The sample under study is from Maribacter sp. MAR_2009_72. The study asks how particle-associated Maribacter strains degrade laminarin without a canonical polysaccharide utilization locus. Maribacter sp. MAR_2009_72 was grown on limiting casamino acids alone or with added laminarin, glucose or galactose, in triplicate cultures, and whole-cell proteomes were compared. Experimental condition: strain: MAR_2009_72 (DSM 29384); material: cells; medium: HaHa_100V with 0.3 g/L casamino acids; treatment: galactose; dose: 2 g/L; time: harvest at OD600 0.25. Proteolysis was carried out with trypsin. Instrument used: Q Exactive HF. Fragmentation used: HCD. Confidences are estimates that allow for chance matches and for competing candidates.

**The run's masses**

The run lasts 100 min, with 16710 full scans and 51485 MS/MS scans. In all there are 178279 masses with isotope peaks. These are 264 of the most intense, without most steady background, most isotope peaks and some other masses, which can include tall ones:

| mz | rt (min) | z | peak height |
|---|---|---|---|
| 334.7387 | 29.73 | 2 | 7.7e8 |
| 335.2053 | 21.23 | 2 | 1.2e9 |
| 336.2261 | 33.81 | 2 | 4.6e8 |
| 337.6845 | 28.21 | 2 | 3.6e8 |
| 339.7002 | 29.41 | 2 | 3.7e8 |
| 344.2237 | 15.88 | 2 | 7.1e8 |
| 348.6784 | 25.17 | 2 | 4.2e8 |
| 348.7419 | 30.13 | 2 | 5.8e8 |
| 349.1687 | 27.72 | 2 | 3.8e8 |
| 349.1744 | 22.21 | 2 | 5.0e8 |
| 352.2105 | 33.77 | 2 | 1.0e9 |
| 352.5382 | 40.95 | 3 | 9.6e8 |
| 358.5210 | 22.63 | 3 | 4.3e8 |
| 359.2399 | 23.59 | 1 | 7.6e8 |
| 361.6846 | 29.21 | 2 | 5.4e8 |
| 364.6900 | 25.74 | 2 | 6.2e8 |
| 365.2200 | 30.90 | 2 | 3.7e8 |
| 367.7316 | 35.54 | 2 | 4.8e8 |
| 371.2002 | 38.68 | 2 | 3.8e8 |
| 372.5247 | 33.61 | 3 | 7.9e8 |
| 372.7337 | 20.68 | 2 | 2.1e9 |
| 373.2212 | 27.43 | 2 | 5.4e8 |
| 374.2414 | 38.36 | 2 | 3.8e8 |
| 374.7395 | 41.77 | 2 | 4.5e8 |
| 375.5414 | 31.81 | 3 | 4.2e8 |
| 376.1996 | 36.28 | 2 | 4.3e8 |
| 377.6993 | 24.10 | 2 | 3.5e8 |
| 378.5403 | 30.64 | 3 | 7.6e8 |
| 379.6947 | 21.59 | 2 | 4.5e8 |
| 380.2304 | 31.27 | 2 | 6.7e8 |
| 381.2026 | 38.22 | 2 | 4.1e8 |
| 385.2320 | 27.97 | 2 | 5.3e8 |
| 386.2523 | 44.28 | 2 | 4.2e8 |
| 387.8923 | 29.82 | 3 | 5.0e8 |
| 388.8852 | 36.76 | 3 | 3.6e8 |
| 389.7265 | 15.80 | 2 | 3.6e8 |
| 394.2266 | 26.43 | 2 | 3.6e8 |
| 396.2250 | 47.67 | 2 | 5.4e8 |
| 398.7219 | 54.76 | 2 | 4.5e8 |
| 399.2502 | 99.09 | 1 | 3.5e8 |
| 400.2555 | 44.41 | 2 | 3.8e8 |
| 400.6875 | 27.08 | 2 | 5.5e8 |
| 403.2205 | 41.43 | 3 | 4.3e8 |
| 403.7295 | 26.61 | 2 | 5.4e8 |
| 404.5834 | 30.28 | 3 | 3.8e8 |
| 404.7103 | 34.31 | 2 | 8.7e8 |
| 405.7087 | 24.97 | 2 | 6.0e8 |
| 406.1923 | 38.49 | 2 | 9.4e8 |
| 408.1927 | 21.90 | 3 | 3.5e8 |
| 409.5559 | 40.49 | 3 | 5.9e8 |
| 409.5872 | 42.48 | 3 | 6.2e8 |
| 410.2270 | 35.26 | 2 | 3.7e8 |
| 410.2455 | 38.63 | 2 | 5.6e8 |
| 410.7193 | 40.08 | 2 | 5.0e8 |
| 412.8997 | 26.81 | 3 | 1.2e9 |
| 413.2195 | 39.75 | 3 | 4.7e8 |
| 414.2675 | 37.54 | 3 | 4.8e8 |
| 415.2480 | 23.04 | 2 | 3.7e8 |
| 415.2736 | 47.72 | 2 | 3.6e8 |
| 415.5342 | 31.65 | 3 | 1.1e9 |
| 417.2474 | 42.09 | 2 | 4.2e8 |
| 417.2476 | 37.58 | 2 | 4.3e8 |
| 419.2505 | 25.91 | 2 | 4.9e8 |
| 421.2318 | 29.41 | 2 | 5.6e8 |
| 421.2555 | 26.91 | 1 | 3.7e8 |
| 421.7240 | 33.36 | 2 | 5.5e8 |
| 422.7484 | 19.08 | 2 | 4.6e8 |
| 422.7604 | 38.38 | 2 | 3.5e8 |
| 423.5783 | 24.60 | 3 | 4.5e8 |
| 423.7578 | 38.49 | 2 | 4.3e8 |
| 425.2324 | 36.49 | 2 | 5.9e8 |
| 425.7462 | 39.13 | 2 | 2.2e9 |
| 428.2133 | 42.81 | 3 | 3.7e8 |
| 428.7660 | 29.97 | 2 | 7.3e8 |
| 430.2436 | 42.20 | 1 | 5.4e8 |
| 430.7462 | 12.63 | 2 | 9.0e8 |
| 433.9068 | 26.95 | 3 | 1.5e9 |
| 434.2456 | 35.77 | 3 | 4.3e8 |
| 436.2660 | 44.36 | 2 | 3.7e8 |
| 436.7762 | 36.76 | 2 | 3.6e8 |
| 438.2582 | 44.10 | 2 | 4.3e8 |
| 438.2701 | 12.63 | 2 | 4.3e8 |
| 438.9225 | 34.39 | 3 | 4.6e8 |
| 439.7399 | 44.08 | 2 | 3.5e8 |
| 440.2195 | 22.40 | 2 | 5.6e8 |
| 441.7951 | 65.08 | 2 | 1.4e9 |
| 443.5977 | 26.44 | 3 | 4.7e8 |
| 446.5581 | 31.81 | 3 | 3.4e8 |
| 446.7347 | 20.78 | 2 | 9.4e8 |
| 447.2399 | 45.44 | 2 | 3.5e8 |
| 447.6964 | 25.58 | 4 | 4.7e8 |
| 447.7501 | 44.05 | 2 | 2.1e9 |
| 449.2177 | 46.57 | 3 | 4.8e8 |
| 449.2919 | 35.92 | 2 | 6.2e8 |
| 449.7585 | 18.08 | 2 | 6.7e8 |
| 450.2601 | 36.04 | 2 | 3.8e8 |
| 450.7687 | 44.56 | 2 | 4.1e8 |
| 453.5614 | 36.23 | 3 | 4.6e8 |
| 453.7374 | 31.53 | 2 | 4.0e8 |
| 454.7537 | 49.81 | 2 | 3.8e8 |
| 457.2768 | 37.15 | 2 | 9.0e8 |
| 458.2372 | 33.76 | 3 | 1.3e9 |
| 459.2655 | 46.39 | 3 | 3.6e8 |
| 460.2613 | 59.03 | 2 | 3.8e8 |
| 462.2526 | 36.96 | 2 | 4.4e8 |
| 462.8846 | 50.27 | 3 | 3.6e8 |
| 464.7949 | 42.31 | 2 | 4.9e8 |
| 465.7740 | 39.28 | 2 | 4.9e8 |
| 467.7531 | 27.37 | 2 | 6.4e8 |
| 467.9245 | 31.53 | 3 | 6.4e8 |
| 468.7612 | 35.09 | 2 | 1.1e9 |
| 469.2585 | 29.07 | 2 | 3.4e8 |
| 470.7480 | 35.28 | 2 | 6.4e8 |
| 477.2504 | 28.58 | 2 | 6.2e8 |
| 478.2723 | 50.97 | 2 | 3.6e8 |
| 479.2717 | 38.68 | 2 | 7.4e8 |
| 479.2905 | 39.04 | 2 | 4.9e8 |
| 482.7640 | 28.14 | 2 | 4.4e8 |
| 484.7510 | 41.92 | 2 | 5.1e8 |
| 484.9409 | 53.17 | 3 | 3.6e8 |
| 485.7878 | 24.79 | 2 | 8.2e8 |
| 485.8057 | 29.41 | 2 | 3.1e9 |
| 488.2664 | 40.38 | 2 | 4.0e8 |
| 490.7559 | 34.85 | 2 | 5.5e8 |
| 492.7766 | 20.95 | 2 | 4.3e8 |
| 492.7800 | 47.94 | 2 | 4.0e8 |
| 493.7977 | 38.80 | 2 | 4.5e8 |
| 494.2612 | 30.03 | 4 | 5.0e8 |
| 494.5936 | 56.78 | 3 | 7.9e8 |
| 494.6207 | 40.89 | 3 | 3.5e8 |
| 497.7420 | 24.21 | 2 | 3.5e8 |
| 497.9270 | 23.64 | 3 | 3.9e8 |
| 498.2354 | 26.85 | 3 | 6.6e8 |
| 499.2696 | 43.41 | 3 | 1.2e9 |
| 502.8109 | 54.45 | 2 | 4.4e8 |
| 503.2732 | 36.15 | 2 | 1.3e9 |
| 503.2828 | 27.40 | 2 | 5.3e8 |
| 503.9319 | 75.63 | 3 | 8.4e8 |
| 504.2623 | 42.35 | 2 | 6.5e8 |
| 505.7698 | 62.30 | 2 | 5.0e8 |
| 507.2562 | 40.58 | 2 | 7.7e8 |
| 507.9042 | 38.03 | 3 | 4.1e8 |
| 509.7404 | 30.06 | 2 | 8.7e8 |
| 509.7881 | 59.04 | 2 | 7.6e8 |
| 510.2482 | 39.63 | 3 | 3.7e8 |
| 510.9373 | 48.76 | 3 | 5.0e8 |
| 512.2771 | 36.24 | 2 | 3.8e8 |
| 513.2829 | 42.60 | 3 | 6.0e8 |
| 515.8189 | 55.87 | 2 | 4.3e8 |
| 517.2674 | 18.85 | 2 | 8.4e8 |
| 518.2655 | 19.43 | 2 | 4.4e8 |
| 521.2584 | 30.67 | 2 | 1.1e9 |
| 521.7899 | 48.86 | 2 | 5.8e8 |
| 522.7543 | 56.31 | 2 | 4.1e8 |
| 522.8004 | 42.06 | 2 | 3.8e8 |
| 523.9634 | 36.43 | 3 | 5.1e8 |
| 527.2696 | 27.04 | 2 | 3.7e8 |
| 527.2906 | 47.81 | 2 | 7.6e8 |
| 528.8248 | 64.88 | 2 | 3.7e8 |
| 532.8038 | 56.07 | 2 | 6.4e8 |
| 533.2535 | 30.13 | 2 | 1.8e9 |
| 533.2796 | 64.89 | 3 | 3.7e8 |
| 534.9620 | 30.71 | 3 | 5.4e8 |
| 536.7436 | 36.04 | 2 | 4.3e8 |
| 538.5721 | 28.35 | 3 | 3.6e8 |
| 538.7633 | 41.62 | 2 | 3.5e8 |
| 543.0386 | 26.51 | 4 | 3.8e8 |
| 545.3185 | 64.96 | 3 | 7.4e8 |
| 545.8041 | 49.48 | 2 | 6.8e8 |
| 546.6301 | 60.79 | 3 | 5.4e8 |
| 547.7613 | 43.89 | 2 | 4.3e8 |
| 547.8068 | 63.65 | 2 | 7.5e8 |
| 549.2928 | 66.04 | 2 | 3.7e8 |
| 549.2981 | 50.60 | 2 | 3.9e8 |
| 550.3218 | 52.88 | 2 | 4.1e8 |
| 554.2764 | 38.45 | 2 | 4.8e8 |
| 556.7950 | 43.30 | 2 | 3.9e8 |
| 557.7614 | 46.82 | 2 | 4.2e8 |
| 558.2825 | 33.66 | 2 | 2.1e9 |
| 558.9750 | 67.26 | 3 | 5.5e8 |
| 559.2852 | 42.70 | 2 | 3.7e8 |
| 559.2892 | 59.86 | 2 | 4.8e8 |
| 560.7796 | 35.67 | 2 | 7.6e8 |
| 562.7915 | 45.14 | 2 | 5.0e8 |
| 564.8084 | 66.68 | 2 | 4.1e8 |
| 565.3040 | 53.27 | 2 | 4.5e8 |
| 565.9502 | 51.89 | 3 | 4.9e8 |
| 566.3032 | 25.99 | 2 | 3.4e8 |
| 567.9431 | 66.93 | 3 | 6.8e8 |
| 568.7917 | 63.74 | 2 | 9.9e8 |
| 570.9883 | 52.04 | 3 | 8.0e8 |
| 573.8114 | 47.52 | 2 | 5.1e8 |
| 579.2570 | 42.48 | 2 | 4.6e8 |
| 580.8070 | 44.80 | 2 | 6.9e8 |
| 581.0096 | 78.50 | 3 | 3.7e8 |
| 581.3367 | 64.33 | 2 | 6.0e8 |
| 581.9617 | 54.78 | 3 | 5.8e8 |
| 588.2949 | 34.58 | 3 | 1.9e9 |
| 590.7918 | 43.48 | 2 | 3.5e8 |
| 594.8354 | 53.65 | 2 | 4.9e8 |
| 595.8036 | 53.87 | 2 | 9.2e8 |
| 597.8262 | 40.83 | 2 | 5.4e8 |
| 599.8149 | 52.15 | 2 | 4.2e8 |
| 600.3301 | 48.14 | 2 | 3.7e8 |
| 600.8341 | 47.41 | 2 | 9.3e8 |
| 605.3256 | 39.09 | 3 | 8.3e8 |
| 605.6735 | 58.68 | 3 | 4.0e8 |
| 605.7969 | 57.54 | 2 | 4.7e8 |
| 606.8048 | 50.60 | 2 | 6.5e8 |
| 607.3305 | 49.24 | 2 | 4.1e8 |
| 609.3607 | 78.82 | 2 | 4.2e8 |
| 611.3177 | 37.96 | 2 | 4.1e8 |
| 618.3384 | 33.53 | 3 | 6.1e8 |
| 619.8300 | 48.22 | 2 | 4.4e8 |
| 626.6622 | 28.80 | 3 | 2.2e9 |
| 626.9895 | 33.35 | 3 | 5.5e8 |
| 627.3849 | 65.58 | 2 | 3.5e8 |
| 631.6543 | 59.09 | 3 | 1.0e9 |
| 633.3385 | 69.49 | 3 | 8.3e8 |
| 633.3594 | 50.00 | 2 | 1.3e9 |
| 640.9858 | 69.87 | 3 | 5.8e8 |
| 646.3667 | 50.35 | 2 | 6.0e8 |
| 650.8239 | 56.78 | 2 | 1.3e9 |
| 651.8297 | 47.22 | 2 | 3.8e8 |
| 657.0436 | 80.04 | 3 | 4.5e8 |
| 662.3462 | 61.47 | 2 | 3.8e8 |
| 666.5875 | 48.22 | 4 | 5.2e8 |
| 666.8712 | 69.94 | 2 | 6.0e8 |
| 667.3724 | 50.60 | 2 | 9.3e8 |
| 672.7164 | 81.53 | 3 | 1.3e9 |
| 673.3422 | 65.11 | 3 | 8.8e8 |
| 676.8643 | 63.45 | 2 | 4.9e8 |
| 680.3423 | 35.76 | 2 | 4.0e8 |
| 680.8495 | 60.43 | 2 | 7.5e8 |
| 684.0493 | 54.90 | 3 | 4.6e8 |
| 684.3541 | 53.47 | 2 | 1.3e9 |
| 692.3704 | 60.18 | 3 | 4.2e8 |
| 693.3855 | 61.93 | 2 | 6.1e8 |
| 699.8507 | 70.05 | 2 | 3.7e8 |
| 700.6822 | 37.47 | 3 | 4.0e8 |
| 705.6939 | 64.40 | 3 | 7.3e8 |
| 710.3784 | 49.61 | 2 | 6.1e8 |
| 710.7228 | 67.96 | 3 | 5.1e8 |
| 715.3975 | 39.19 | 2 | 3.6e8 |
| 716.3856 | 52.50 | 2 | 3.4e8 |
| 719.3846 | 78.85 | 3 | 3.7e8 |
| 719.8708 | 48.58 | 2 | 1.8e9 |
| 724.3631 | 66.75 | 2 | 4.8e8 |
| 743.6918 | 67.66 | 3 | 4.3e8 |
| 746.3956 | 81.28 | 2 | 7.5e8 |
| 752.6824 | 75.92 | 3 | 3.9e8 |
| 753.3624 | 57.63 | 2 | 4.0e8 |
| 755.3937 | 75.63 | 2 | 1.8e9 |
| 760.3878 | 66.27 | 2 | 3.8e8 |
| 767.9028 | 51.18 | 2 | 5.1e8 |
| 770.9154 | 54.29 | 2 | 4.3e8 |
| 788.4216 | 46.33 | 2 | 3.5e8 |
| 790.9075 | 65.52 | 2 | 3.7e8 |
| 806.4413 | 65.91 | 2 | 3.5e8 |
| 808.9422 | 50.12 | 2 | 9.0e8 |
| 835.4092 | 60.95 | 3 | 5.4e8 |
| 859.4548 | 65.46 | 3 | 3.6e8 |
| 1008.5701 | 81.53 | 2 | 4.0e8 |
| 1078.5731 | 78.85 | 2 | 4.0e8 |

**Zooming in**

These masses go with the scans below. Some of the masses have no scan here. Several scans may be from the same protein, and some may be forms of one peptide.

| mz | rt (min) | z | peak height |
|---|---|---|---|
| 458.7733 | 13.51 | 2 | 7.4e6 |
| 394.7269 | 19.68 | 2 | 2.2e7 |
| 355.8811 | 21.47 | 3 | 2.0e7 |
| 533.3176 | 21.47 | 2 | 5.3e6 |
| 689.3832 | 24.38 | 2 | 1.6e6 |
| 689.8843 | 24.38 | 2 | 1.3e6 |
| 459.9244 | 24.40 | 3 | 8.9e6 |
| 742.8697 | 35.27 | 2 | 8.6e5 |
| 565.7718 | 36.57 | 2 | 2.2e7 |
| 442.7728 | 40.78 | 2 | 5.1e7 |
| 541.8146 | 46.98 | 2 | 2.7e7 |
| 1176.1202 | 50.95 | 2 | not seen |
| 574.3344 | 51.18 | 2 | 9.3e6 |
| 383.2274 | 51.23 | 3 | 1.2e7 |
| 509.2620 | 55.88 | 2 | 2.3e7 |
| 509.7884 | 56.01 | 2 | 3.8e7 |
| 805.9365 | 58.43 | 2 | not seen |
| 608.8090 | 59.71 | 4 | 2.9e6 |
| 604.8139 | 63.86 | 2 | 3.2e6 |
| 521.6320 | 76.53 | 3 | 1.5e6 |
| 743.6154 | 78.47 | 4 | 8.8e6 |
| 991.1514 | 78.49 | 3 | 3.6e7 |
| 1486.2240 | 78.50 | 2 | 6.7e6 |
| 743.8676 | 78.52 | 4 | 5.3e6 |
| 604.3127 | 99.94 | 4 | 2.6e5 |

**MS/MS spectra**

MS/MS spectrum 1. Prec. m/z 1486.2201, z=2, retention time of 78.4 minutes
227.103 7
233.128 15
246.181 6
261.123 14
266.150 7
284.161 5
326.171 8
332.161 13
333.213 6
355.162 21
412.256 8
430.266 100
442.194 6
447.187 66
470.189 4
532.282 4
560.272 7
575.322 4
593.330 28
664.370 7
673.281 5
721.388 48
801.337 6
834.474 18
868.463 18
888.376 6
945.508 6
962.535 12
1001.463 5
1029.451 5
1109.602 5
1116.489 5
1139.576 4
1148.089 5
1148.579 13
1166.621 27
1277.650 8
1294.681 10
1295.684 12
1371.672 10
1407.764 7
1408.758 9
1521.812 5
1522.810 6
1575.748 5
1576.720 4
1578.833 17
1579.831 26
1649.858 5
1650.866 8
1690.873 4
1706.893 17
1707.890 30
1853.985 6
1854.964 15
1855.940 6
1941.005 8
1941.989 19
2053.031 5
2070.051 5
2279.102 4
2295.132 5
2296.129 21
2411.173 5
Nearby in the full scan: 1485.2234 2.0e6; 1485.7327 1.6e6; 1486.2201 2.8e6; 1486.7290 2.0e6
Peak assignments: {"227.103": "internal-PE", "233.128": "internal-PY-CO", "246.181": "y2+", "261.123": "internal-PY", "266.150": "internal-PSV-H2O", "284.161": "internal-PSV", "326.171": "b3+", "332.161": "internal-PYA", "333.213": "y3+", "355.162": "internal-PEQ", "412.256": "y4-H2O+", "430.266": "y4+", "442.194": "internal-PEQS", "447.187": "internal-PYAD", "470.189": "internal-DPEQ", "560.272": "b5+", "575.322": "y5-H2O+", "593.330": "y5+", "664.370": "y6+", "673.281": "internal-PYADPE", "721.388": "y7+", "834.474": "y8+", "945.508": "y9-NH3+", "962.535": "y9+", "1001.463": "a9+", "1029.451": "b9+", "1109.602": "y10+", "1116.489": "b10+", "1139.576": "y22-NH3++", "1148.089": "y22++", "1166.621": "y11+", "1277.650": "y12-NH3+", "1294.681": "y12+", "1295.684": "y12+ 13C", "1407.764": "y13+", "1408.758": "y13+ 13C", "1521.812": "y14+", "1522.810": "y14+ 13C", "1578.833": "y15+", "1579.831": "y15+ 13C", "1649.858": "y16+", "1650.866": "y16+ 13C", "1706.893": "y17+", "1707.890": "y17+ 13C", "1941.005": "y19+", "2295.132": "y22+", "2296.129": "y22+ 13C"}
Top candidate: DLPYADPEQSFGAGNLQGFQIGAYPSVK with an M+2 precursor
Confidence: low
Also possible: DLPYADPEQSFGAGN[Deamidated]LQGFQIGAYPSVK with an M+1 precursor [low]
A deamidated peptide is hard to tell from a heavier isotope of the unmodified one.

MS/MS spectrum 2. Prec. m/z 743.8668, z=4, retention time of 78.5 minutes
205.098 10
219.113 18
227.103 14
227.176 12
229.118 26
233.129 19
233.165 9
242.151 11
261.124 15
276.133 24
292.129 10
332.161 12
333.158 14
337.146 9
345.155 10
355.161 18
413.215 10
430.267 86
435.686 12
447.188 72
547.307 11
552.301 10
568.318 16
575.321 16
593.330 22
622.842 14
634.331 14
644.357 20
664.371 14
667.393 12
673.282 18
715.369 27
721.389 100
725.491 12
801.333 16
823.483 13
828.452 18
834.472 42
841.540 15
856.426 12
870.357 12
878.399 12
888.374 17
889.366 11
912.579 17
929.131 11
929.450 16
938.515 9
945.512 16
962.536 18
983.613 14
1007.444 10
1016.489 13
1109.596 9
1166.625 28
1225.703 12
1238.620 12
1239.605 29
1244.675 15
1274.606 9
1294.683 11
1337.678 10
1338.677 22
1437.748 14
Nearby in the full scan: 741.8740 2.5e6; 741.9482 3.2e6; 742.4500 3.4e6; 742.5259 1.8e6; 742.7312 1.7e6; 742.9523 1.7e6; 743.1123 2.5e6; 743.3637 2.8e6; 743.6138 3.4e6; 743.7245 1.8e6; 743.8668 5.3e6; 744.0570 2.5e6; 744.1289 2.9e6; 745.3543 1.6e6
Peak assignments: {"229.118": "b2+", "242.151": "internal-IGA", "276.133": "internal-FGA", "292.129": "internal-SFG", "332.161": "internal-PYA", "333.158": "internal-QGF", "355.161": "internal-PEQ", "413.215": "internal-GNLQ", "430.267": "y4+", "447.188": "internal-PYAD", "575.321": "y5-H2O+", "593.330": "y5+", "664.371": "y6+", "673.282": "internal-PYADPE", "721.389": "y7+", "834.472": "y8+", "945.512": "y9-NH3+", "962.536": "y9+", "1109.596": "y10+", "1166.625": "y11+", "1294.683": "y12+"}
Top candidate: DLPYADPEQSFGAGNLQGFQIGAYPSVK with an M+3 precursor
Confidence: high

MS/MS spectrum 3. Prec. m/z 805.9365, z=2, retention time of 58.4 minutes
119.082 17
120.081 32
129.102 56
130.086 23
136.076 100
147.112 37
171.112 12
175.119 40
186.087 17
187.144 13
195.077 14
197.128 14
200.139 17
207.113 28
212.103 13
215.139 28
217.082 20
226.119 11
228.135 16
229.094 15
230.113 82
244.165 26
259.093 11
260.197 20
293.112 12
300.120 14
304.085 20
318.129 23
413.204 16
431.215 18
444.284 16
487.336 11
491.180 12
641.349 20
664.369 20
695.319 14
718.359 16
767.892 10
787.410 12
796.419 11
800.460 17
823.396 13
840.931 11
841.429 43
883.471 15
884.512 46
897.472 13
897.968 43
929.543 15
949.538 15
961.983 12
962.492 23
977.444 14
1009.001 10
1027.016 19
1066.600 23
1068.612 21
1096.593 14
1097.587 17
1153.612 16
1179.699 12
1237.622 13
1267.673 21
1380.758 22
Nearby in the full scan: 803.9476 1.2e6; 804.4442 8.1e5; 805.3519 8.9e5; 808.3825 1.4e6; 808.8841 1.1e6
Peak assignments: {"120.081": "immonium F", "129.102": "y1-H2O+", "130.086": "y1-NH3+", "136.076": "immonium Y", "147.112": "y1+", "212.103": "b2-H2O+", "230.113": "b2+", "260.197": "y2+", "444.284": "y4+", "664.369": "y6+", "796.419": "prec-H2O++", "949.538": "y9+", "1096.593": "y10+", "1153.612": "y11+", "1267.673": "y12+", "1380.758": "y13+"}
Top candidate: TQINGFATLGYSPLK with an M+1 precursor
Confidence: very high

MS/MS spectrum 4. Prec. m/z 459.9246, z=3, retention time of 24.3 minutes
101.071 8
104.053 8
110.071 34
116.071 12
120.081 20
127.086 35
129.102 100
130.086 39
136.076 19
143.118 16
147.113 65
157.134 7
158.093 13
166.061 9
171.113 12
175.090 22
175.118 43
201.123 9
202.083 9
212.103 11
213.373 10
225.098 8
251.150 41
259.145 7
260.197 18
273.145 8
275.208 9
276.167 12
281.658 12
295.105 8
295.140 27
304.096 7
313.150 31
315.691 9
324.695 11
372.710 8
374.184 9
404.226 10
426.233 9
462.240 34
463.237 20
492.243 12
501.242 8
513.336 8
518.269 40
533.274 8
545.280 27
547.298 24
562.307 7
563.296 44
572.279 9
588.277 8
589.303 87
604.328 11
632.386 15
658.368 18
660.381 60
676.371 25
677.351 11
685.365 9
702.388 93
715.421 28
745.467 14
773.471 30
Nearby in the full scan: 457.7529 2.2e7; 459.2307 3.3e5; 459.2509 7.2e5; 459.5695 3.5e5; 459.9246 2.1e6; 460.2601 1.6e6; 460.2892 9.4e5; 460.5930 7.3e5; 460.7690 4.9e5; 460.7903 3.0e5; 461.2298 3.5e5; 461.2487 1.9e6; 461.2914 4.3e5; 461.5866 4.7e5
Peak assignments: {"101.071": "immonium Q", "110.071": "immonium H", "158.093": "y1-NH3+", "175.118": "y1+", "251.150": "b2+", "273.145": "b5-H2O++", "276.167": "y2+", "295.140": "internal-PNT-H2O", "313.150": "internal-PNT", "404.226": "y3+", "426.233": "internal-PNTI", "462.240": "b4+", "501.242": "y4-NH3+", "518.269": "y4+", "545.280": "b5-H2O+", "563.296": "b5+", "572.279": "y5-NH3+", "589.303": "y5+", "658.368": "b6-H2O+", "676.371": "b6+", "685.365": "y6-NH3+", "702.388": "y6+"}
Top candidate: LHPNTIIANQTR
Confidence: very high

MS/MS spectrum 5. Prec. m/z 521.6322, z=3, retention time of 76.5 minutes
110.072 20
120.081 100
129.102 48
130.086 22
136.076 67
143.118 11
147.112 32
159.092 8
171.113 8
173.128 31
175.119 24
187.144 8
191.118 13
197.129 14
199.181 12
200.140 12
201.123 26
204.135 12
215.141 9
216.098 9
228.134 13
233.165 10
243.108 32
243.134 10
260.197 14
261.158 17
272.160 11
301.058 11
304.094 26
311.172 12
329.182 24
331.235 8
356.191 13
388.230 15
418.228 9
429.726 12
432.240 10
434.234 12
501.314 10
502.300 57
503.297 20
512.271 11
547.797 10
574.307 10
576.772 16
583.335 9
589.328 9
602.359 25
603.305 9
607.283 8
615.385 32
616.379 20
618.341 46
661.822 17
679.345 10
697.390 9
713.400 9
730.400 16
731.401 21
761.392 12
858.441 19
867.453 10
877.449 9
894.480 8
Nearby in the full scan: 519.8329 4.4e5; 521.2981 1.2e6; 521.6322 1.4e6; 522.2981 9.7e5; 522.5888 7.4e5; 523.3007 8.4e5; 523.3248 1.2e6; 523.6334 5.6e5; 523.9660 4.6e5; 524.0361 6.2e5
Peak assignments: {"120.081": "immonium F", "129.102": "y1-H2O+", "130.086": "y1-NH3+", "147.112": "y1+", "173.128": "a2+", "201.123": "b2+", "243.108": "internal-GNA", "260.197": "y2+", "311.172": "b3-H2O+", "329.182": "b3+", "331.235": "y3+", "356.191": "internal-IGNA", "502.300": "y5+", "589.328": "b5+", "615.385": "y6+"}
Top candidate: LSQIFMNLIGNAIK with an M+1 precursor
Confidence: very high

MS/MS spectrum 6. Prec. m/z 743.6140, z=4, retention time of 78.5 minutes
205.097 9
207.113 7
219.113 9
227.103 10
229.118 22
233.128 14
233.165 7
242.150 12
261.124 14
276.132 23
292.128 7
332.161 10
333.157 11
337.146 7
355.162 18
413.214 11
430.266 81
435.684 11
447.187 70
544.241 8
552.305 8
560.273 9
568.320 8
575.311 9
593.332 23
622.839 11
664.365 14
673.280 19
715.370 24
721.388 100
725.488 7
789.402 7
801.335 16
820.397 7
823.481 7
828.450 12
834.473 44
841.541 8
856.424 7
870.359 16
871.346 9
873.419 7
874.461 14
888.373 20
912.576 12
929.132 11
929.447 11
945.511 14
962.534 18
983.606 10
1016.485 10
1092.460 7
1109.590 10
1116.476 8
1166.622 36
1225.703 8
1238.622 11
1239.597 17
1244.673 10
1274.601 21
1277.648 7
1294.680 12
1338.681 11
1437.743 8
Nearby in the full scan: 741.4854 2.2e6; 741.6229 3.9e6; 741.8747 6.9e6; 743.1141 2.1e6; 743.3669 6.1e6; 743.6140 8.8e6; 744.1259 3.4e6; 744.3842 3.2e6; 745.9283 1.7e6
Peak assignments: {"205.097": "internal-FG", "227.103": "internal-PE", "229.118": "b2+", "233.128": "internal-PY-CO", "242.150": "internal-LQ", "261.124": "internal-PY", "276.132": "internal-FQ", "292.128": "internal-SFG", "332.161": "internal-PYA", "333.157": "internal-QGF", "355.162": "internal-PEQ", "413.214": "internal-GNLQ", "430.266": "y4+", "447.187": "internal-PYAD", "544.241": "internal-PYADP", "560.273": "b5+", "593.332": "y5+", "664.365": "y6+", "673.280": "internal-PYADPE", "721.388": "y7+", "834.473": "y8+", "945.511": "y9-NH3+", "962.534": "y9+", "1109.590": "y10+", "1116.476": "b10+", "1166.622": "y11+", "1277.648": "y12-NH3+", "1294.680": "y12+"}
Top candidate: DLPYADPEQSFGAGNLQGFQIGAYPSVK with an M+2 precursor
Confidence: moderate
Also possible: DLPYADPEQSFGAGN[Deamidated]LQGFQIGAYPSVK with an M+1 precursor [very low]
A deamidated peptide is hard to tell from a heavier isotope of the unmodified one.

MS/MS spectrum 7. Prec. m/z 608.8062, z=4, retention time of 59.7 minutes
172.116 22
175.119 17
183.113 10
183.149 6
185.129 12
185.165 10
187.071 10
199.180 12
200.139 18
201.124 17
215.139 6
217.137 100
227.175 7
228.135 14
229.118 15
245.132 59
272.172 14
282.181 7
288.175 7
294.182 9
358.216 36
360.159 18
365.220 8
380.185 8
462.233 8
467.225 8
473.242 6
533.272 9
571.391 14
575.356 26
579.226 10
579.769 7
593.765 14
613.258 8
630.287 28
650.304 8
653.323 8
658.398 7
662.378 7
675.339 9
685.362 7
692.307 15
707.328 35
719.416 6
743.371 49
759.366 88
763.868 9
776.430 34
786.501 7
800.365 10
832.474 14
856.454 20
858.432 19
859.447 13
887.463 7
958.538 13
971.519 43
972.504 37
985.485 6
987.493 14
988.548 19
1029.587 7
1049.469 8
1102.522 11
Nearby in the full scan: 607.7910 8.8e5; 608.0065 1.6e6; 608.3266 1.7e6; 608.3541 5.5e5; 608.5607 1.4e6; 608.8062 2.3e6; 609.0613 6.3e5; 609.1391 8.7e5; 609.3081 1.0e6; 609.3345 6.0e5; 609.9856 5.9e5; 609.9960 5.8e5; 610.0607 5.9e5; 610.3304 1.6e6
Peak assignments: {"183.113": "y3++", "294.182": "y2+", "365.220": "y3+", "575.356": "y5+", "579.226": "b5+", "593.765": "b10++", "650.304": "b11++", "662.378": "y6+", "692.307": "b6+", "707.328": "b12++", "719.416": "y7+", "763.868": "b13++", "776.430": "y8+", "887.463": "y9-H2O+", "1049.469": "b9+"}
Top candidate: KGDMM[Oxidation]LIEDHINLQ[Deamidated]GGSPLAFK with an M+1 precursor
Confidence: low
Also possible: KGDMM[Oxidation]LIEDHINLQGGSPLAFK with an M+2 precursor [very low]; KGDM[Oxidation]MLIEDHINLQGGSPLAFK with an M+2 precursor [very low]
Source protein: Purine nucleoside phosphorylase (SAMN05192540_0671, A0A1H4K1I0, Maribacter dokdonensis)

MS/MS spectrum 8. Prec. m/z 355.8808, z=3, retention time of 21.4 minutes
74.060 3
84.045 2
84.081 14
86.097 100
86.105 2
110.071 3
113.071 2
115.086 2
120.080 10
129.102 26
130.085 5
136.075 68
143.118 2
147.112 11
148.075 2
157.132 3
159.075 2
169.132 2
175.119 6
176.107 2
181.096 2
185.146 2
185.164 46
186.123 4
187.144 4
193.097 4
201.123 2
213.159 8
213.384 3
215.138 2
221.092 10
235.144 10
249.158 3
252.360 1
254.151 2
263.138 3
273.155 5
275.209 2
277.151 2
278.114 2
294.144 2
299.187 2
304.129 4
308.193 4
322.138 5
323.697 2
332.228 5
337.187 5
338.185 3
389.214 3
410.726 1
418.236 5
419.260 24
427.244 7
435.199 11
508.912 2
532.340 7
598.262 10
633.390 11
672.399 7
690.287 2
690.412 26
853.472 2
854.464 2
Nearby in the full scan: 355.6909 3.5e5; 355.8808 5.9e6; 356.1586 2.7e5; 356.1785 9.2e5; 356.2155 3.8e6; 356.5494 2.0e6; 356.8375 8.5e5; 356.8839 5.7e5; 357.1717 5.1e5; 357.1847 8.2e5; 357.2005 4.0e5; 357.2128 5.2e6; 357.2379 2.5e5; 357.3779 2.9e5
Peak assignments: {"74.060": "y1++", "84.081": "immonium K-NH3", "86.097": "immonium L/I", "129.102": "y1-H2O+", "130.085": "y1-NH3+", "136.075": "immonium Y", "147.112": "y1+", "159.075": "internal-GT", "185.164": "a2+", "186.123": "internal-GK", "187.144": "internal-TI-CO", "193.097": "internal-YG-CO", "201.123": "internal-IS", "213.159": "b2+", "215.138": "internal-TI", "221.092": "internal-YG", "235.144": "internal-VY-CO", "263.138": "internal-VY", "273.155": "internal-SGK", "275.209": "y2+", "304.129": "internal-YGT-H2O", "308.193": "y6-H2O++", "322.138": "internal-YGT", "332.228": "y3+", "418.236": "y8-H2O++", "419.260": "y4+", "427.244": "y8++", "532.340": "y5+", "633.390": "y6+", "672.399": "y7-H2O+", "690.412": "y7+", "853.472": "y8+"}
Top candidate: LVYGTISGKK
Confidence: very high
Source protein: Purine nucleoside phosphorylase (SAMN05192540_0671, A0A1H4K1I0, Maribacter dokdonensis)

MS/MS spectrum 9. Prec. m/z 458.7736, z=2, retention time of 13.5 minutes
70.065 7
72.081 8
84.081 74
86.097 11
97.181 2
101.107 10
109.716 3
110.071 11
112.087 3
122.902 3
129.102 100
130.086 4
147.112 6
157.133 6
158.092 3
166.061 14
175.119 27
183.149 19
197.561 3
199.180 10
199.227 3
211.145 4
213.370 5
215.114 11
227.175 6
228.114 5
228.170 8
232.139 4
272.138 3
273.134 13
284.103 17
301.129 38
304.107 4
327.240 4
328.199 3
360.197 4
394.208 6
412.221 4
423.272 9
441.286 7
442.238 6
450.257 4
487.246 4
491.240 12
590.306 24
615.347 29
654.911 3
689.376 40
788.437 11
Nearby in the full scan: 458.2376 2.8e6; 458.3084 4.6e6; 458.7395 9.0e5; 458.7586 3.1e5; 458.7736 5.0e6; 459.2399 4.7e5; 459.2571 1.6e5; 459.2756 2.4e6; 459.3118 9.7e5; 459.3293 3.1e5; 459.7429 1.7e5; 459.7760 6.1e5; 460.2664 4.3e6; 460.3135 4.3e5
Peak assignments: {"72.081": "immonium V", "84.081": "immonium K-NH3", "101.107": "a1+", "112.087": "immonium R-NH3", "158.092": "y1-NH3+", "175.119": "y1+", "211.145": "b2-NH3+", "215.114": "y2-NH3+", "228.170": "b2+", "232.139": "y2+", "327.240": "b3+", "360.197": "y3+", "450.257": "prec-NH3++", "491.240": "y4+", "590.306": "y5+", "689.376": "y6+", "788.437": "y7+"}
Top candidate: KVVVMQGR
Confidence: very high
Source protein: Purine nucleoside phosphorylase (SAMN05192540_0671, A0A1H4K1I0, Maribacter dokdonensis)

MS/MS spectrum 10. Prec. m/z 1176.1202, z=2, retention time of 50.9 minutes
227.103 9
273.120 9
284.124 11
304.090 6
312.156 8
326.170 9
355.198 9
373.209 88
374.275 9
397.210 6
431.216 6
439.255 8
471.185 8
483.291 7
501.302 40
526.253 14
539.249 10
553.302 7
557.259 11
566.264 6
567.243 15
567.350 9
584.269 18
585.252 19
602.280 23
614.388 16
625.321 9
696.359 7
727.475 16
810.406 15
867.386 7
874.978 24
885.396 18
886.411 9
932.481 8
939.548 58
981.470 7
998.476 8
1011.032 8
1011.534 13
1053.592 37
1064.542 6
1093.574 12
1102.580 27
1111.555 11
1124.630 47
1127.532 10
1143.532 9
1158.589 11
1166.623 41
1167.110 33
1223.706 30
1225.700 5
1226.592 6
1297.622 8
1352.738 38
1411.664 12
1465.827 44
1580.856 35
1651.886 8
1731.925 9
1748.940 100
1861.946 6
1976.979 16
Peak assignments: {"227.103": "internal-PE", "273.120": "internal-TGN", "284.124": "internal-PAD", "312.156": "b3-H2O+", "326.170": "internal-PDI", "355.198": "y3-H2O+", "373.209": "y3+", "397.210": "internal-PADL", "431.216": "b4+", "439.255": "internal-PDII", "483.291": "y4-H2O+", "501.302": "y4+", "526.253": "internal-PADLE", "567.350": "internal-PDIIK", "584.269": "b6-H2O+", "585.252": "b6-NH3+", "602.280": "b6+", "614.388": "y5+", "625.321": "internal-PADLEV", "727.475": "y6+", "867.386": "b9-H2O+", "874.978": "y16++", "885.396": "b9+", "939.548": "y8+", "981.470": "b10-NH3+", "998.476": "b10+", "1011.032": "y19++", "1011.534": "y19++ 13C", "1053.592": "y9+", "1124.630": "y10+", "1127.532": "b11+", "1166.623": "prec-H2O++", "1167.110": "prec-NH3++", "1223.706": "y11+", "1226.592": "b12+", "1297.622": "b13+", "1352.738": "y12+", "1411.664": "b14+", "1465.827": "y13+", "1580.856": "y14+", "1651.886": "y15+", "1731.925": "y16-NH3+", "1748.940": "y16+"}
Top candidate: LSETGNPADLEVANPDIIKPEK with an M+1 precursor
Confidence: very high

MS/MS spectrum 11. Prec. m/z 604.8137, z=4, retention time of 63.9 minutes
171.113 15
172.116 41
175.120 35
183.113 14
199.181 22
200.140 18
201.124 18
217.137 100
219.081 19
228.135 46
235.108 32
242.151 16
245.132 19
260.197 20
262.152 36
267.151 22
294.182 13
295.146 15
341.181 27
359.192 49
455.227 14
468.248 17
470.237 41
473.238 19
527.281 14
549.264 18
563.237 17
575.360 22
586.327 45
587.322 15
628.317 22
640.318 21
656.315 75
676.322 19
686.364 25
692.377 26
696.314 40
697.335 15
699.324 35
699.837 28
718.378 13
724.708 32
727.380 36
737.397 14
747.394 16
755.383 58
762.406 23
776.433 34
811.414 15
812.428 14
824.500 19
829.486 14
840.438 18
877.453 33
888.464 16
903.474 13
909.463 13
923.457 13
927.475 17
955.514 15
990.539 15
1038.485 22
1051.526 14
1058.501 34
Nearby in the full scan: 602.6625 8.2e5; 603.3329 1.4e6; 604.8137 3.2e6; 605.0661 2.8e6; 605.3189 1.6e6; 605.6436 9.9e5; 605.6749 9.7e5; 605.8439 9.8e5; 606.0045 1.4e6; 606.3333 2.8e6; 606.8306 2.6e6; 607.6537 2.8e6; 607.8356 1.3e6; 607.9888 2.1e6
Peak assignments: {"183.113": "y3++", "294.182": "y2+", "563.237": "b5+", "575.360": "y5+", "676.322": "b6+", "699.324": "b12++", "776.433": "y8+"}
Top candidate: KGDMMLIEDHINLQGGSPLAFK with an M+2 precursor
Confidence: low
Source protein: Purine nucleoside phosphorylase (SAMN05192540_0671, A0A1H4K1I0, Maribacter dokdonensis), if the peptide is right

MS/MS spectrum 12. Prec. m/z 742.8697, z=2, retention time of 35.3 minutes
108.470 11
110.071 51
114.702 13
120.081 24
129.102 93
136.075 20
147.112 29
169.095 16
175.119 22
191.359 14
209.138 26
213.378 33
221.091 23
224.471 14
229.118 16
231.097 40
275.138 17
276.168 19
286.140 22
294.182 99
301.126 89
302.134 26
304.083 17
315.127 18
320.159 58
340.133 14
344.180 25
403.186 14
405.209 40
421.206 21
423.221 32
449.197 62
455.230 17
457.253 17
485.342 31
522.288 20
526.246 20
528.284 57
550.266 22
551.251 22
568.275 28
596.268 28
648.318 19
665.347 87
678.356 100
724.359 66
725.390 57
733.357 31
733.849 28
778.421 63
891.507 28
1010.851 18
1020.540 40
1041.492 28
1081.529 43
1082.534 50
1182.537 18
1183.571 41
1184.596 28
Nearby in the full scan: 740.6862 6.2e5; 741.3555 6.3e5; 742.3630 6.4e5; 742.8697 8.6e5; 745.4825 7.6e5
Peak assignments: {"110.071": "immonium H", "315.127": "b4-H2O+", "457.253": "y4+", "528.284": "y5+", "648.318": "y6-NH3+", "665.347": "y6+", "733.357": "prec-H2O++", "733.849": "prec-NH3++", "778.421": "y7+", "891.507": "y8+", "1020.540": "y9+", "1183.571": "b11+"}
Top candidate: SSTGMELLHARPAN with an M+1 precursor
Confidence: very high

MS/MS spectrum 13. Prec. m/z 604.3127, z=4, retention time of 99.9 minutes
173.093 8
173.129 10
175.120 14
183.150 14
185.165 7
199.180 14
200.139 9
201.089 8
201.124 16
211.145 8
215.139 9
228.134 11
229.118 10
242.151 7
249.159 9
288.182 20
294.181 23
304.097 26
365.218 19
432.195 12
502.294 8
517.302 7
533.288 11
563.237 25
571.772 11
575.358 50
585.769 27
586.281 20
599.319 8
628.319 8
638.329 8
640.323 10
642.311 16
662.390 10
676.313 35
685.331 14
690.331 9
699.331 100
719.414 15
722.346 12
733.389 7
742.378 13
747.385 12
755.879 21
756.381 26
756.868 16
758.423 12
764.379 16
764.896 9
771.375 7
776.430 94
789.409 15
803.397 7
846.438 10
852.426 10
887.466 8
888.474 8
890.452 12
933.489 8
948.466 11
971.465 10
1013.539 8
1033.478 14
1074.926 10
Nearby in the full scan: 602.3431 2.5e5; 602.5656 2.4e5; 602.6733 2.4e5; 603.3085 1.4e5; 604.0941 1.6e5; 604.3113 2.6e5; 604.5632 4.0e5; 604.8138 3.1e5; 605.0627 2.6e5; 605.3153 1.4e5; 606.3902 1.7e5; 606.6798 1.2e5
Peak assignments: {"183.150": "internal-PL-CO", "200.139": "internal-IN-CO", "211.145": "internal-PL", "228.134": "internal-IN", "242.151": "internal-LQ", "288.182": "y5++", "294.181": "y2+", "304.097": "internal-GDM", "365.218": "y3+", "432.195": "b4+", "563.237": "b5+", "575.358": "y5+", "585.769": "b10++", "642.311": "b11++", "662.390": "y6+", "676.313": "b6+", "690.331": "b12-H2O++", "699.331": "b12++", "719.414": "y7+", "755.879": "b13++", "756.381": "b13++ 13C", "758.423": "y8-H2O+", "771.375": "b7-H2O+", "776.430": "y8+", "789.409": "b7+", "887.466": "y9-NH3+", "888.474": "y9-NH3+ 13C", "1033.478": "b9+"}
Top candidate: KGDMMLIEDHINLQGGSPLAFK
Confidence: very high
Source protein: Purine nucleoside phosphorylase (SAMN05192540_0671, A0A1H4K1I0, Maribacter dokdonensis)

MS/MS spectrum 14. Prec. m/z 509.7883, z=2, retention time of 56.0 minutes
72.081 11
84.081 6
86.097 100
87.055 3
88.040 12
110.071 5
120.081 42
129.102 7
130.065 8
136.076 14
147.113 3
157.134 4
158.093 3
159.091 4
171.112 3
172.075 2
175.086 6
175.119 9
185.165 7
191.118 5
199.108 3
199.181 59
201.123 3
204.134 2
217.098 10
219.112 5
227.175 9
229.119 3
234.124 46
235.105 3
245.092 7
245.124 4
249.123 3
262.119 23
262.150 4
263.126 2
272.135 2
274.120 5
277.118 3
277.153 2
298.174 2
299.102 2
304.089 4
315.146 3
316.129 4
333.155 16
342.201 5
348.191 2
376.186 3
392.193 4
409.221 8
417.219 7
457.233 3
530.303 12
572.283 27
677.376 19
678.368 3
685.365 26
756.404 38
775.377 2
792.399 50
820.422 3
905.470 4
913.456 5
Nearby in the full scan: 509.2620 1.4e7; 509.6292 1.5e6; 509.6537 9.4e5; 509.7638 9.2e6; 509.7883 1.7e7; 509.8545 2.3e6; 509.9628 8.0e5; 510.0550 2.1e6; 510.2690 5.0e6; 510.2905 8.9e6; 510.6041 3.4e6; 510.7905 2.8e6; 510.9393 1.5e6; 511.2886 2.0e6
Peak assignments: {"86.097": "immonium L/I", "87.055": "immonium N", "88.040": "immonium D", "120.081": "immonium F", "158.093": "y1-NH3+", "175.119": "y1+", "199.181": "a2+", "201.123": "internal-ID-CO", "227.175": "b2+", "229.119": "internal-ID", "272.135": "y2-NH3+", "342.201": "b3+", "376.186": "internal-IDF", "417.219": "y3+", "530.303": "y4+", "677.376": "y5+", "775.377": "y6-NH3+", "792.399": "y6+", "905.470": "y7+"}
Top candidate: LIDFLQNR
Confidence: very high
Source protein: Ribosomal subunit interface protein (raiA, A0A223V7V3, Maribacter cobaltidurans)
Probable second peptide in the scan: NFALYFSR, 2+, precursor 509.26. Ions: b2+ 262.119, y2+ 262.150, b3+ 333.155, y3+ 409.221, y4+ 572.283, y5+ 685.365, y6+ 756.404

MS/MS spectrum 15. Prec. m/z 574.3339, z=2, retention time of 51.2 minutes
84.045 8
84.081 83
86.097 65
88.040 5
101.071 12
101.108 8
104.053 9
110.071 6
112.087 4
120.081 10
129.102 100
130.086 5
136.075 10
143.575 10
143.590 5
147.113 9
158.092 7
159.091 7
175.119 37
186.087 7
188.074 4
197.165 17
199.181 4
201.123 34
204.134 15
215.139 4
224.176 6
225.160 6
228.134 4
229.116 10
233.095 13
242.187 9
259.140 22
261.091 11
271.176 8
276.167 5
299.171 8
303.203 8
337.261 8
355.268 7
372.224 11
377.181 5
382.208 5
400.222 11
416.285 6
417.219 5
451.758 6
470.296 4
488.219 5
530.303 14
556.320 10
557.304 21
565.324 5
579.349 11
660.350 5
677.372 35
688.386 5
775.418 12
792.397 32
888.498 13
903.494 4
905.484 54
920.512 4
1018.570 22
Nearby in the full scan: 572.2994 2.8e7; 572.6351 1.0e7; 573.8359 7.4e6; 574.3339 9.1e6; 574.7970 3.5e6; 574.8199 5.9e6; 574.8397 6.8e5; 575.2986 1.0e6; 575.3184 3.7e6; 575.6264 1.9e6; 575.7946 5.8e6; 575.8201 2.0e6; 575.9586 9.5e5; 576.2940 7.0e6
Peak assignments: {"84.045": "immonium Q-NH3", "84.081": "immonium K-NH3", "86.097": "immonium L/I", "88.040": "immonium D", "101.071": "immonium Q", "101.108": "a1+", "112.087": "immonium R-NH3", "120.081": "immonium F", "158.092": "y1-NH3+", "175.119": "y1+", "224.176": "b2-H2O+", "225.160": "b2-NH3+", "242.187": "b2+", "337.261": "b3-H2O+", "355.268": "b3+", "417.219": "y3+", "470.296": "b4+", "530.303": "y4+", "565.324": "prec-NH3++", "660.350": "y5-NH3+", "677.372": "y5+", "792.397": "y6+", "905.484": "y7+", "1018.570": "y8+"}
Top candidate: KLIDFLQNR with an M+1 precursor
Confidence: very high
Source protein: Ribosomal subunit interface protein (raiA, A0A223V7V3, Maribacter cobaltidurans)

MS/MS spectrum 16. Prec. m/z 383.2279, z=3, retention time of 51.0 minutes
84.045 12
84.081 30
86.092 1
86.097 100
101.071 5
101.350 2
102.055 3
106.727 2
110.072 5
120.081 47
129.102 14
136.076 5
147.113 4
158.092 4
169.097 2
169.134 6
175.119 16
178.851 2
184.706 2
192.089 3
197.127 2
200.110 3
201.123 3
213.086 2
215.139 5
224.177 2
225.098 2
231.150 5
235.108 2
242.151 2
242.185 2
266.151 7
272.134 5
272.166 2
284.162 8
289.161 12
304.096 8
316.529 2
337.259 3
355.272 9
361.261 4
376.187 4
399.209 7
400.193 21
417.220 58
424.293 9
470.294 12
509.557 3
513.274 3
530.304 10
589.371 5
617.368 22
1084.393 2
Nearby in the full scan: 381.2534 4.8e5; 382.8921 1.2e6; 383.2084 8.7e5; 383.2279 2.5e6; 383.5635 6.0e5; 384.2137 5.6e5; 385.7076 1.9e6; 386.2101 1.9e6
Peak assignments: {"84.045": "immonium Q-NH3", "84.081": "immonium K-NH3", "86.097": "immonium L/I", "101.071": "immonium Q", "120.081": "immonium F", "158.092": "y1-NH3+", "169.134": "b3-H2O++", "175.119": "y1+", "224.177": "b2-H2O+", "242.151": "internal-LQ", "242.185": "b2+", "272.134": "y2-NH3+", "289.161": "y2+", "337.259": "b3-H2O+", "355.272": "b3+", "376.187": "internal-IDF", "399.209": "y3-H2O+", "400.193": "y3-NH3+", "417.220": "y3+", "470.294": "b4+", "513.274": "y4-NH3+", "530.304": "y4+", "589.371": "a5+", "617.368": "b5+"}
Top candidate: KLIDFLQNR with an M+1 precursor
Confidence: very high
Source protein: Ribosomal subunit interface protein (raiA, A0A223V7V3, Maribacter cobaltidurans)

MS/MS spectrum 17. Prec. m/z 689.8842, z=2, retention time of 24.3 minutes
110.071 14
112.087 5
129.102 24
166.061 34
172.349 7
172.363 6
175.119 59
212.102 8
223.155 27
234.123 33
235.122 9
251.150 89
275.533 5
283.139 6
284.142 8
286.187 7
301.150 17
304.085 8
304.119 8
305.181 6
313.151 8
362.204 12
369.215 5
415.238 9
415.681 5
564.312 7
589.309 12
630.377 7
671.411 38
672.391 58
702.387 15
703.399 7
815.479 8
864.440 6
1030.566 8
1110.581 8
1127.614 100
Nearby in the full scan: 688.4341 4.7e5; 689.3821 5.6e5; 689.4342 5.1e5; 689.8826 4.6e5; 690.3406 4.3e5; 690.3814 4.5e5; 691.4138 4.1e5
Peak assignments: {"110.071": "immonium H", "112.087": "immonium R-NH3", "175.119": "y1+", "212.102": "internal-PN", "223.155": "a2+", "251.150": "b2+", "313.151": "internal-PNT", "564.312": "y10++", "589.309": "y5+", "702.387": "y6+", "815.479": "y7+", "1030.566": "y9+", "1110.581": "y10-NH3+", "1127.614": "y10+"}
Top candidate: LHPNTIIANQTR with an M+1 precursor
Confidence: very high

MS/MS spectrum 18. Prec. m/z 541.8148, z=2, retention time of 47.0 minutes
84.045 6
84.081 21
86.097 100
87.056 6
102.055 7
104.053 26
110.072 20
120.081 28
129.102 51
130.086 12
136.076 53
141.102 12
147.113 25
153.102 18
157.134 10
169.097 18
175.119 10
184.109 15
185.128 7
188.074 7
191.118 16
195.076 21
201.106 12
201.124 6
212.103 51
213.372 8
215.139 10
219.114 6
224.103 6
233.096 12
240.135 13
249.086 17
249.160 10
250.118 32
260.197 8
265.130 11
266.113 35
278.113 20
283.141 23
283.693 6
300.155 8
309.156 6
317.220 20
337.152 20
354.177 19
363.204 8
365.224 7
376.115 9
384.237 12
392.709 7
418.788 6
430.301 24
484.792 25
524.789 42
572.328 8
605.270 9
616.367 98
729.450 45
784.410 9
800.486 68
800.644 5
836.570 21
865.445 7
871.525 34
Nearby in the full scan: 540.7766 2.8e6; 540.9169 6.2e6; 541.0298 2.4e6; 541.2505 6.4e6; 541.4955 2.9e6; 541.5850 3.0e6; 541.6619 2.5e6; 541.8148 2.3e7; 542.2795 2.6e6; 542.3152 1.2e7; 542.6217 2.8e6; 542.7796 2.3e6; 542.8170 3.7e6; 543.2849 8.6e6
Peak assignments: {"84.045": "immonium E-H2O", "84.081": "immonium K-NH3", "86.097": "immonium L/I", "87.056": "a1+", "102.055": "immonium E", "129.102": "y1-H2O+", "130.086": "y1-NH3+", "141.102": "internal-PA-CO", "147.113": "y1+", "157.134": "internal-AL-CO", "169.097": "internal-PA", "184.109": "a2+", "185.128": "internal-AL", "195.076": "b2-NH3+", "212.103": "b2+", "240.135": "internal-PAA", "260.197": "y2+", "265.130": "b3-H2O+", "266.113": "b3-NH3+", "283.141": "b3+", "300.155": "internal-LGE", "317.220": "y3+", "337.152": "b4-NH3+", "354.177": "b4+", "430.301": "y4+", "484.792": "y10++", "616.367": "y6+", "729.450": "y7+", "800.486": "y8+", "871.525": "y9+"}
Top candidate: NPAALGELGLK
Confidence: very high

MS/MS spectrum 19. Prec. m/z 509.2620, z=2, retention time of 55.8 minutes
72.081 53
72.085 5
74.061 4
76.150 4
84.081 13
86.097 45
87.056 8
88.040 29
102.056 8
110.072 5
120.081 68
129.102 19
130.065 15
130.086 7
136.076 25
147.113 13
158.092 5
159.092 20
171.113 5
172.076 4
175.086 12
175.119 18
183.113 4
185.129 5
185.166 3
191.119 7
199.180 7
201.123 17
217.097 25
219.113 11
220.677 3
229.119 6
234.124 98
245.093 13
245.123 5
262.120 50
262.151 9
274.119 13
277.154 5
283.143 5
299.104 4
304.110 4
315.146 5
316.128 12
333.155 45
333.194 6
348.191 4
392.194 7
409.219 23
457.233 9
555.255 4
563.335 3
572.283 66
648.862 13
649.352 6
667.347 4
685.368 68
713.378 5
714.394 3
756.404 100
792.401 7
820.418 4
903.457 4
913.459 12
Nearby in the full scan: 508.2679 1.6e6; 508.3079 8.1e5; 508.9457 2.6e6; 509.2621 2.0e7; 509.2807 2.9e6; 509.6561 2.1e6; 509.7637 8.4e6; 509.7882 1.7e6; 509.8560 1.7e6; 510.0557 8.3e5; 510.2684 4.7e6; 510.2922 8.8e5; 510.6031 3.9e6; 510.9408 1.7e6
Peak assignments: {"86.097": "immonium L/I", "87.056": "a1+", "120.081": "immonium F", "136.076": "immonium Y", "158.092": "y1-NH3+", "175.119": "y1+", "185.129": "internal-AL", "191.119": "internal-FA-CO", "219.113": "internal-FA", "234.124": "a2+", "245.093": "b2-NH3+", "245.123": "y2-NH3+", "262.120": "b2+", "262.151": "y2+", "277.154": "internal-LY", "315.146": "b3-H2O+", "316.128": "b3-NH3+", "333.155": "b3+", "348.191": "internal-ALY", "392.194": "y3-NH3+", "409.219": "y3+", "555.255": "y4-NH3+", "572.283": "y4+", "685.368": "y5+", "756.404": "y6+"}
Top candidate: NFALYFSR
Confidence: very high
Source protein: 3-deoxy-manno-octulosonate cytidylyltransferase (kdsB, A0A223V7R4, Maribacter cobaltidurans)

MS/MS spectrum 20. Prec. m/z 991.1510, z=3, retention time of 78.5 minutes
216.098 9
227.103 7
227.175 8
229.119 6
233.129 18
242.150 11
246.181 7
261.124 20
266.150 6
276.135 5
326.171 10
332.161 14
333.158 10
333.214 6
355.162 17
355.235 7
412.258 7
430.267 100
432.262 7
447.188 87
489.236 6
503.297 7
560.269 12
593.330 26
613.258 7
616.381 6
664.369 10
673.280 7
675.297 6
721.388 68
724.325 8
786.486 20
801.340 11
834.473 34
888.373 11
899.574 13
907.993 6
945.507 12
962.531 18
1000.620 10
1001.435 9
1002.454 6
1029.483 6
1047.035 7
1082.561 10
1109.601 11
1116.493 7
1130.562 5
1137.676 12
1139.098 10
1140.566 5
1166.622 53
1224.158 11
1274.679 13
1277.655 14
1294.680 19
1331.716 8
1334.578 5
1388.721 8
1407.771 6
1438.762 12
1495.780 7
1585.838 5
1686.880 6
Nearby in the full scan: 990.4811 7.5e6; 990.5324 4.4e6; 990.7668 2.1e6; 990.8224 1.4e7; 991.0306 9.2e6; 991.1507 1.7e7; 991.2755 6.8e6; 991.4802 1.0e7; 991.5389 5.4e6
Peak assignments: {"216.098": "internal-QS", "227.103": "internal-PE", "229.119": "b2+", "233.129": "internal-PY-CO", "242.150": "internal-LQ", "246.181": "y2+", "261.124": "internal-PY", "276.135": "internal-FQ", "326.171": "b3+", "332.161": "internal-PYA", "333.158": "internal-QGF", "333.214": "y3+", "355.162": "internal-PEQ", "412.258": "y4-H2O+", "430.267": "y4+", "447.188": "internal-PYAD", "489.236": "b4+", "560.269": "b5+", "593.330": "y5+", "664.369": "y6+", "673.280": "internal-PYADPE", "675.297": "b6+", "721.388": "y7+", "834.473": "y8+", "945.507": "y9-NH3+", "962.531": "y9+", "1109.601": "y10+", "1116.493": "b10+", "1166.622": "y11+", "1277.655": "y12-NH3+", "1294.680": "y12+", "1407.771": "y13+"}
Top candidate: DLPYADPEQSFGAGNLQGFQIGAYPSVK with an M+2 precursor
Confidence: high

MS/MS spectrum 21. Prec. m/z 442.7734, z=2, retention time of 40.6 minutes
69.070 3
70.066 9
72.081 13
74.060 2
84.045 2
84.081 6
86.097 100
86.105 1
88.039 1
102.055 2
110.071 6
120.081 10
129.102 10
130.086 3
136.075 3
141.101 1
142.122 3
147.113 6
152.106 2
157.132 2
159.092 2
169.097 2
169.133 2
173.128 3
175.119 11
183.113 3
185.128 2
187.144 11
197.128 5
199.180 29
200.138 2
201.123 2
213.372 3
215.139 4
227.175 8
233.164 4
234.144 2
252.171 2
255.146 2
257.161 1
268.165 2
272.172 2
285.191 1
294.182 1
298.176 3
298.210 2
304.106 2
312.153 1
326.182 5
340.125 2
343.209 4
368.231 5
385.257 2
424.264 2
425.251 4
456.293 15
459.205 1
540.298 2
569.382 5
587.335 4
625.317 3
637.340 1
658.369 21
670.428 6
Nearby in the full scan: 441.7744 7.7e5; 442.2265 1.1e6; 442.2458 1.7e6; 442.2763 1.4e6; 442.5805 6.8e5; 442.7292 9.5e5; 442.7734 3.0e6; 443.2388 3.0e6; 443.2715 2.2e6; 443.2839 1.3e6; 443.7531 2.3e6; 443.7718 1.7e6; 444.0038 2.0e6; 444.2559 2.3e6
Peak assignments: {"70.066": "immonium P", "86.097": "immonium L/I", "141.101": "internal-PA-CO", "157.132": "internal-IA-CO", "169.097": "internal-PA", "175.119": "y1+", "185.128": "internal-IA", "199.180": "a2+", "227.175": "b2+", "298.210": "b3+", "326.182": "y3-NH3+", "343.209": "y3+", "456.293": "y4+", "587.335": "y5+", "658.369": "y6+"}
Top candidate: IIAMIPAR
Confidence: very high
Source protein: 3-deoxy-manno-octulosonate cytidylyltransferase (kdsB, A0A223V7R4, Maribacter cobaltidurans)

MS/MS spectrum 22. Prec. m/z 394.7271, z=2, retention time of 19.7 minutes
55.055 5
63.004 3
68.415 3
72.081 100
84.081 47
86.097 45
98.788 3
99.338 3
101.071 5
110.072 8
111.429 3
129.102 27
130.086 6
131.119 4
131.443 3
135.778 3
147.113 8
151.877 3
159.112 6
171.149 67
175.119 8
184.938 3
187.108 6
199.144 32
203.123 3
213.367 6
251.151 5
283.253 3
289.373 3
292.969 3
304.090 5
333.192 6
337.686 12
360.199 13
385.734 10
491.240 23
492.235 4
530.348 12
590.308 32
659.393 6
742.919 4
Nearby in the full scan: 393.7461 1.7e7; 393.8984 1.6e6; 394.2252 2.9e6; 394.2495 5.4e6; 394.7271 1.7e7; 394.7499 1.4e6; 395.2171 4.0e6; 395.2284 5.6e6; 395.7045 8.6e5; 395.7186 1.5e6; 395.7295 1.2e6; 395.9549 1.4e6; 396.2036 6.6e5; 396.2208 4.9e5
Relative to scan 9, this peptide measures about 128.09 Da lighter. Recurring here: that scan's y1+, y3+, y4+ and y5+. Shifted by that mass: that scan's b3+ to 199.144 (b2+ here).
Peak assignments: {"72.081": "immonium V", "101.071": "immonium Q", "171.149": "a2+", "175.119": "y1+", "199.144": "b2+", "360.199": "y3+", "491.240": "y4+", "590.308": "y5+"}
Top candidate: VVVMQGR
Confidence: high
Source protein: Purine nucleoside phosphorylase (SAMN05192540_0671, A0A1H4K1I0, Maribacter dokdonensis)

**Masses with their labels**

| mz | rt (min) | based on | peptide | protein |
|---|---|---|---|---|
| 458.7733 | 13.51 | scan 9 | KVVVMQGR | Purine nucleoside phosphorylase (A0A1H4K1I0) |
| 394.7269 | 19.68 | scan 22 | VVVMQGR | Purine nucleoside phosphorylase (A0A1H4K1I0) |
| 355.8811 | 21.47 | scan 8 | LVYGTISGKK | Purine nucleoside phosphorylase (A0A1H4K1I0) |
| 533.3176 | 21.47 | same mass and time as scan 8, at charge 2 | LVYGTISGKK | Purine nucleoside phosphorylase (A0A1H4K1I0) |
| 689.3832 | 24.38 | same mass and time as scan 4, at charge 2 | LHPNTIIANQTR | - |
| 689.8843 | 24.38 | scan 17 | LHPNTIIANQTR with an M+1 precursor | - |
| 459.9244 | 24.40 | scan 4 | LHPNTIIANQTR | - |
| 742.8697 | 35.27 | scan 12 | SSTGMELLHARPAN with an M+1 precursor | - |
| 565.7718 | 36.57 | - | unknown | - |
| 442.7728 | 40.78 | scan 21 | IIAMIPAR | kdsB |
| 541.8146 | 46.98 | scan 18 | NPAALGELGLK | - |
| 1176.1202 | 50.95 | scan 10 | LSETGNPADLEVANPDIIKPEK with an M+1 precursor | - |
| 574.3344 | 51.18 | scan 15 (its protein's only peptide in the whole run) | KLIDFLQNR with an M+1 precursor | raiA (rests on one peptide) |
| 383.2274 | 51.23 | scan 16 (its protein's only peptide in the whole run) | KLIDFLQNR with an M+1 precursor | raiA (rests on one peptide) |
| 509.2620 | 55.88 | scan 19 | NFALYFSR | kdsB |
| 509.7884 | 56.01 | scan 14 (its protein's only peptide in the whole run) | LIDFLQNR | raiA (rests on one peptide) |
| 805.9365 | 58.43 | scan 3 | TQINGFATLGYSPLK with an M+1 precursor | - |
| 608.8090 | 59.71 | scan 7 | KGDMM[Oxidation]LIEDHINLQ[Deamidated]GGSPLAFK with an M+1 precursor (modification uncertain) | Purine nucleoside phosphorylase (A0A1H4K1I0) |
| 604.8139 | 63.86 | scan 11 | KGDMMLIEDHINLQGGSPLAFK with an M+2 precursor (only a guess) | Purine nucleoside phosphorylase (A0A1H4K1I0), if the peptide is right |
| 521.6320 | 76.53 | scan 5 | LSQIFMNLIGNAIK with an M+1 precursor | - |
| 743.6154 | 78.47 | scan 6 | DLPYADPEQSFGAGNLQGFQIGAYPSVK with an M+2 precursor (uncertain) | - |
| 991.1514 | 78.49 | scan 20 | DLPYADPEQSFGAGNLQGFQIGAYPSVK with an M+2 precursor | - |
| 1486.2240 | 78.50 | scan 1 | DLPYADPEQSFGAGNLQGFQIGAYPSVK with an M+2 precursor (uncertain) | - |
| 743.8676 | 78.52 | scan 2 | DLPYADPEQSFGAGNLQGFQIGAYPSVK with an M+3 precursor | - |
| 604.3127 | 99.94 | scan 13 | KGDMMLIEDHINLQGGSPLAFK | Purine nucleoside phosphorylase (A0A1H4K1I0) |

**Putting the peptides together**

- Scans 7, 8, 9, 13 and 22: 4 peptides of Purine nucleoside phosphorylase (SAMN05192540_0671, A0A1H4K1I0, Maribacter dokdonensis). These scans cover residues 64-80 and 122-143 of its 271 residues. Scan 11 may belong here too.
- Scans 14, 15 and 16: 2 peptides of Ribosomal subunit interface protein (raiA, A0A223V7V3, Maribacter cobaltidurans). These scans cover residues 15-23 of its 100 residues.
- Scans 19 and 21: 2 peptides of 3-deoxy-manno-octulosonate cytidylyltransferase (kdsB, A0A223V7R4, Maribacter cobaltidurans). These scans cover residues 3-10 and 151-158 of its 242 residues.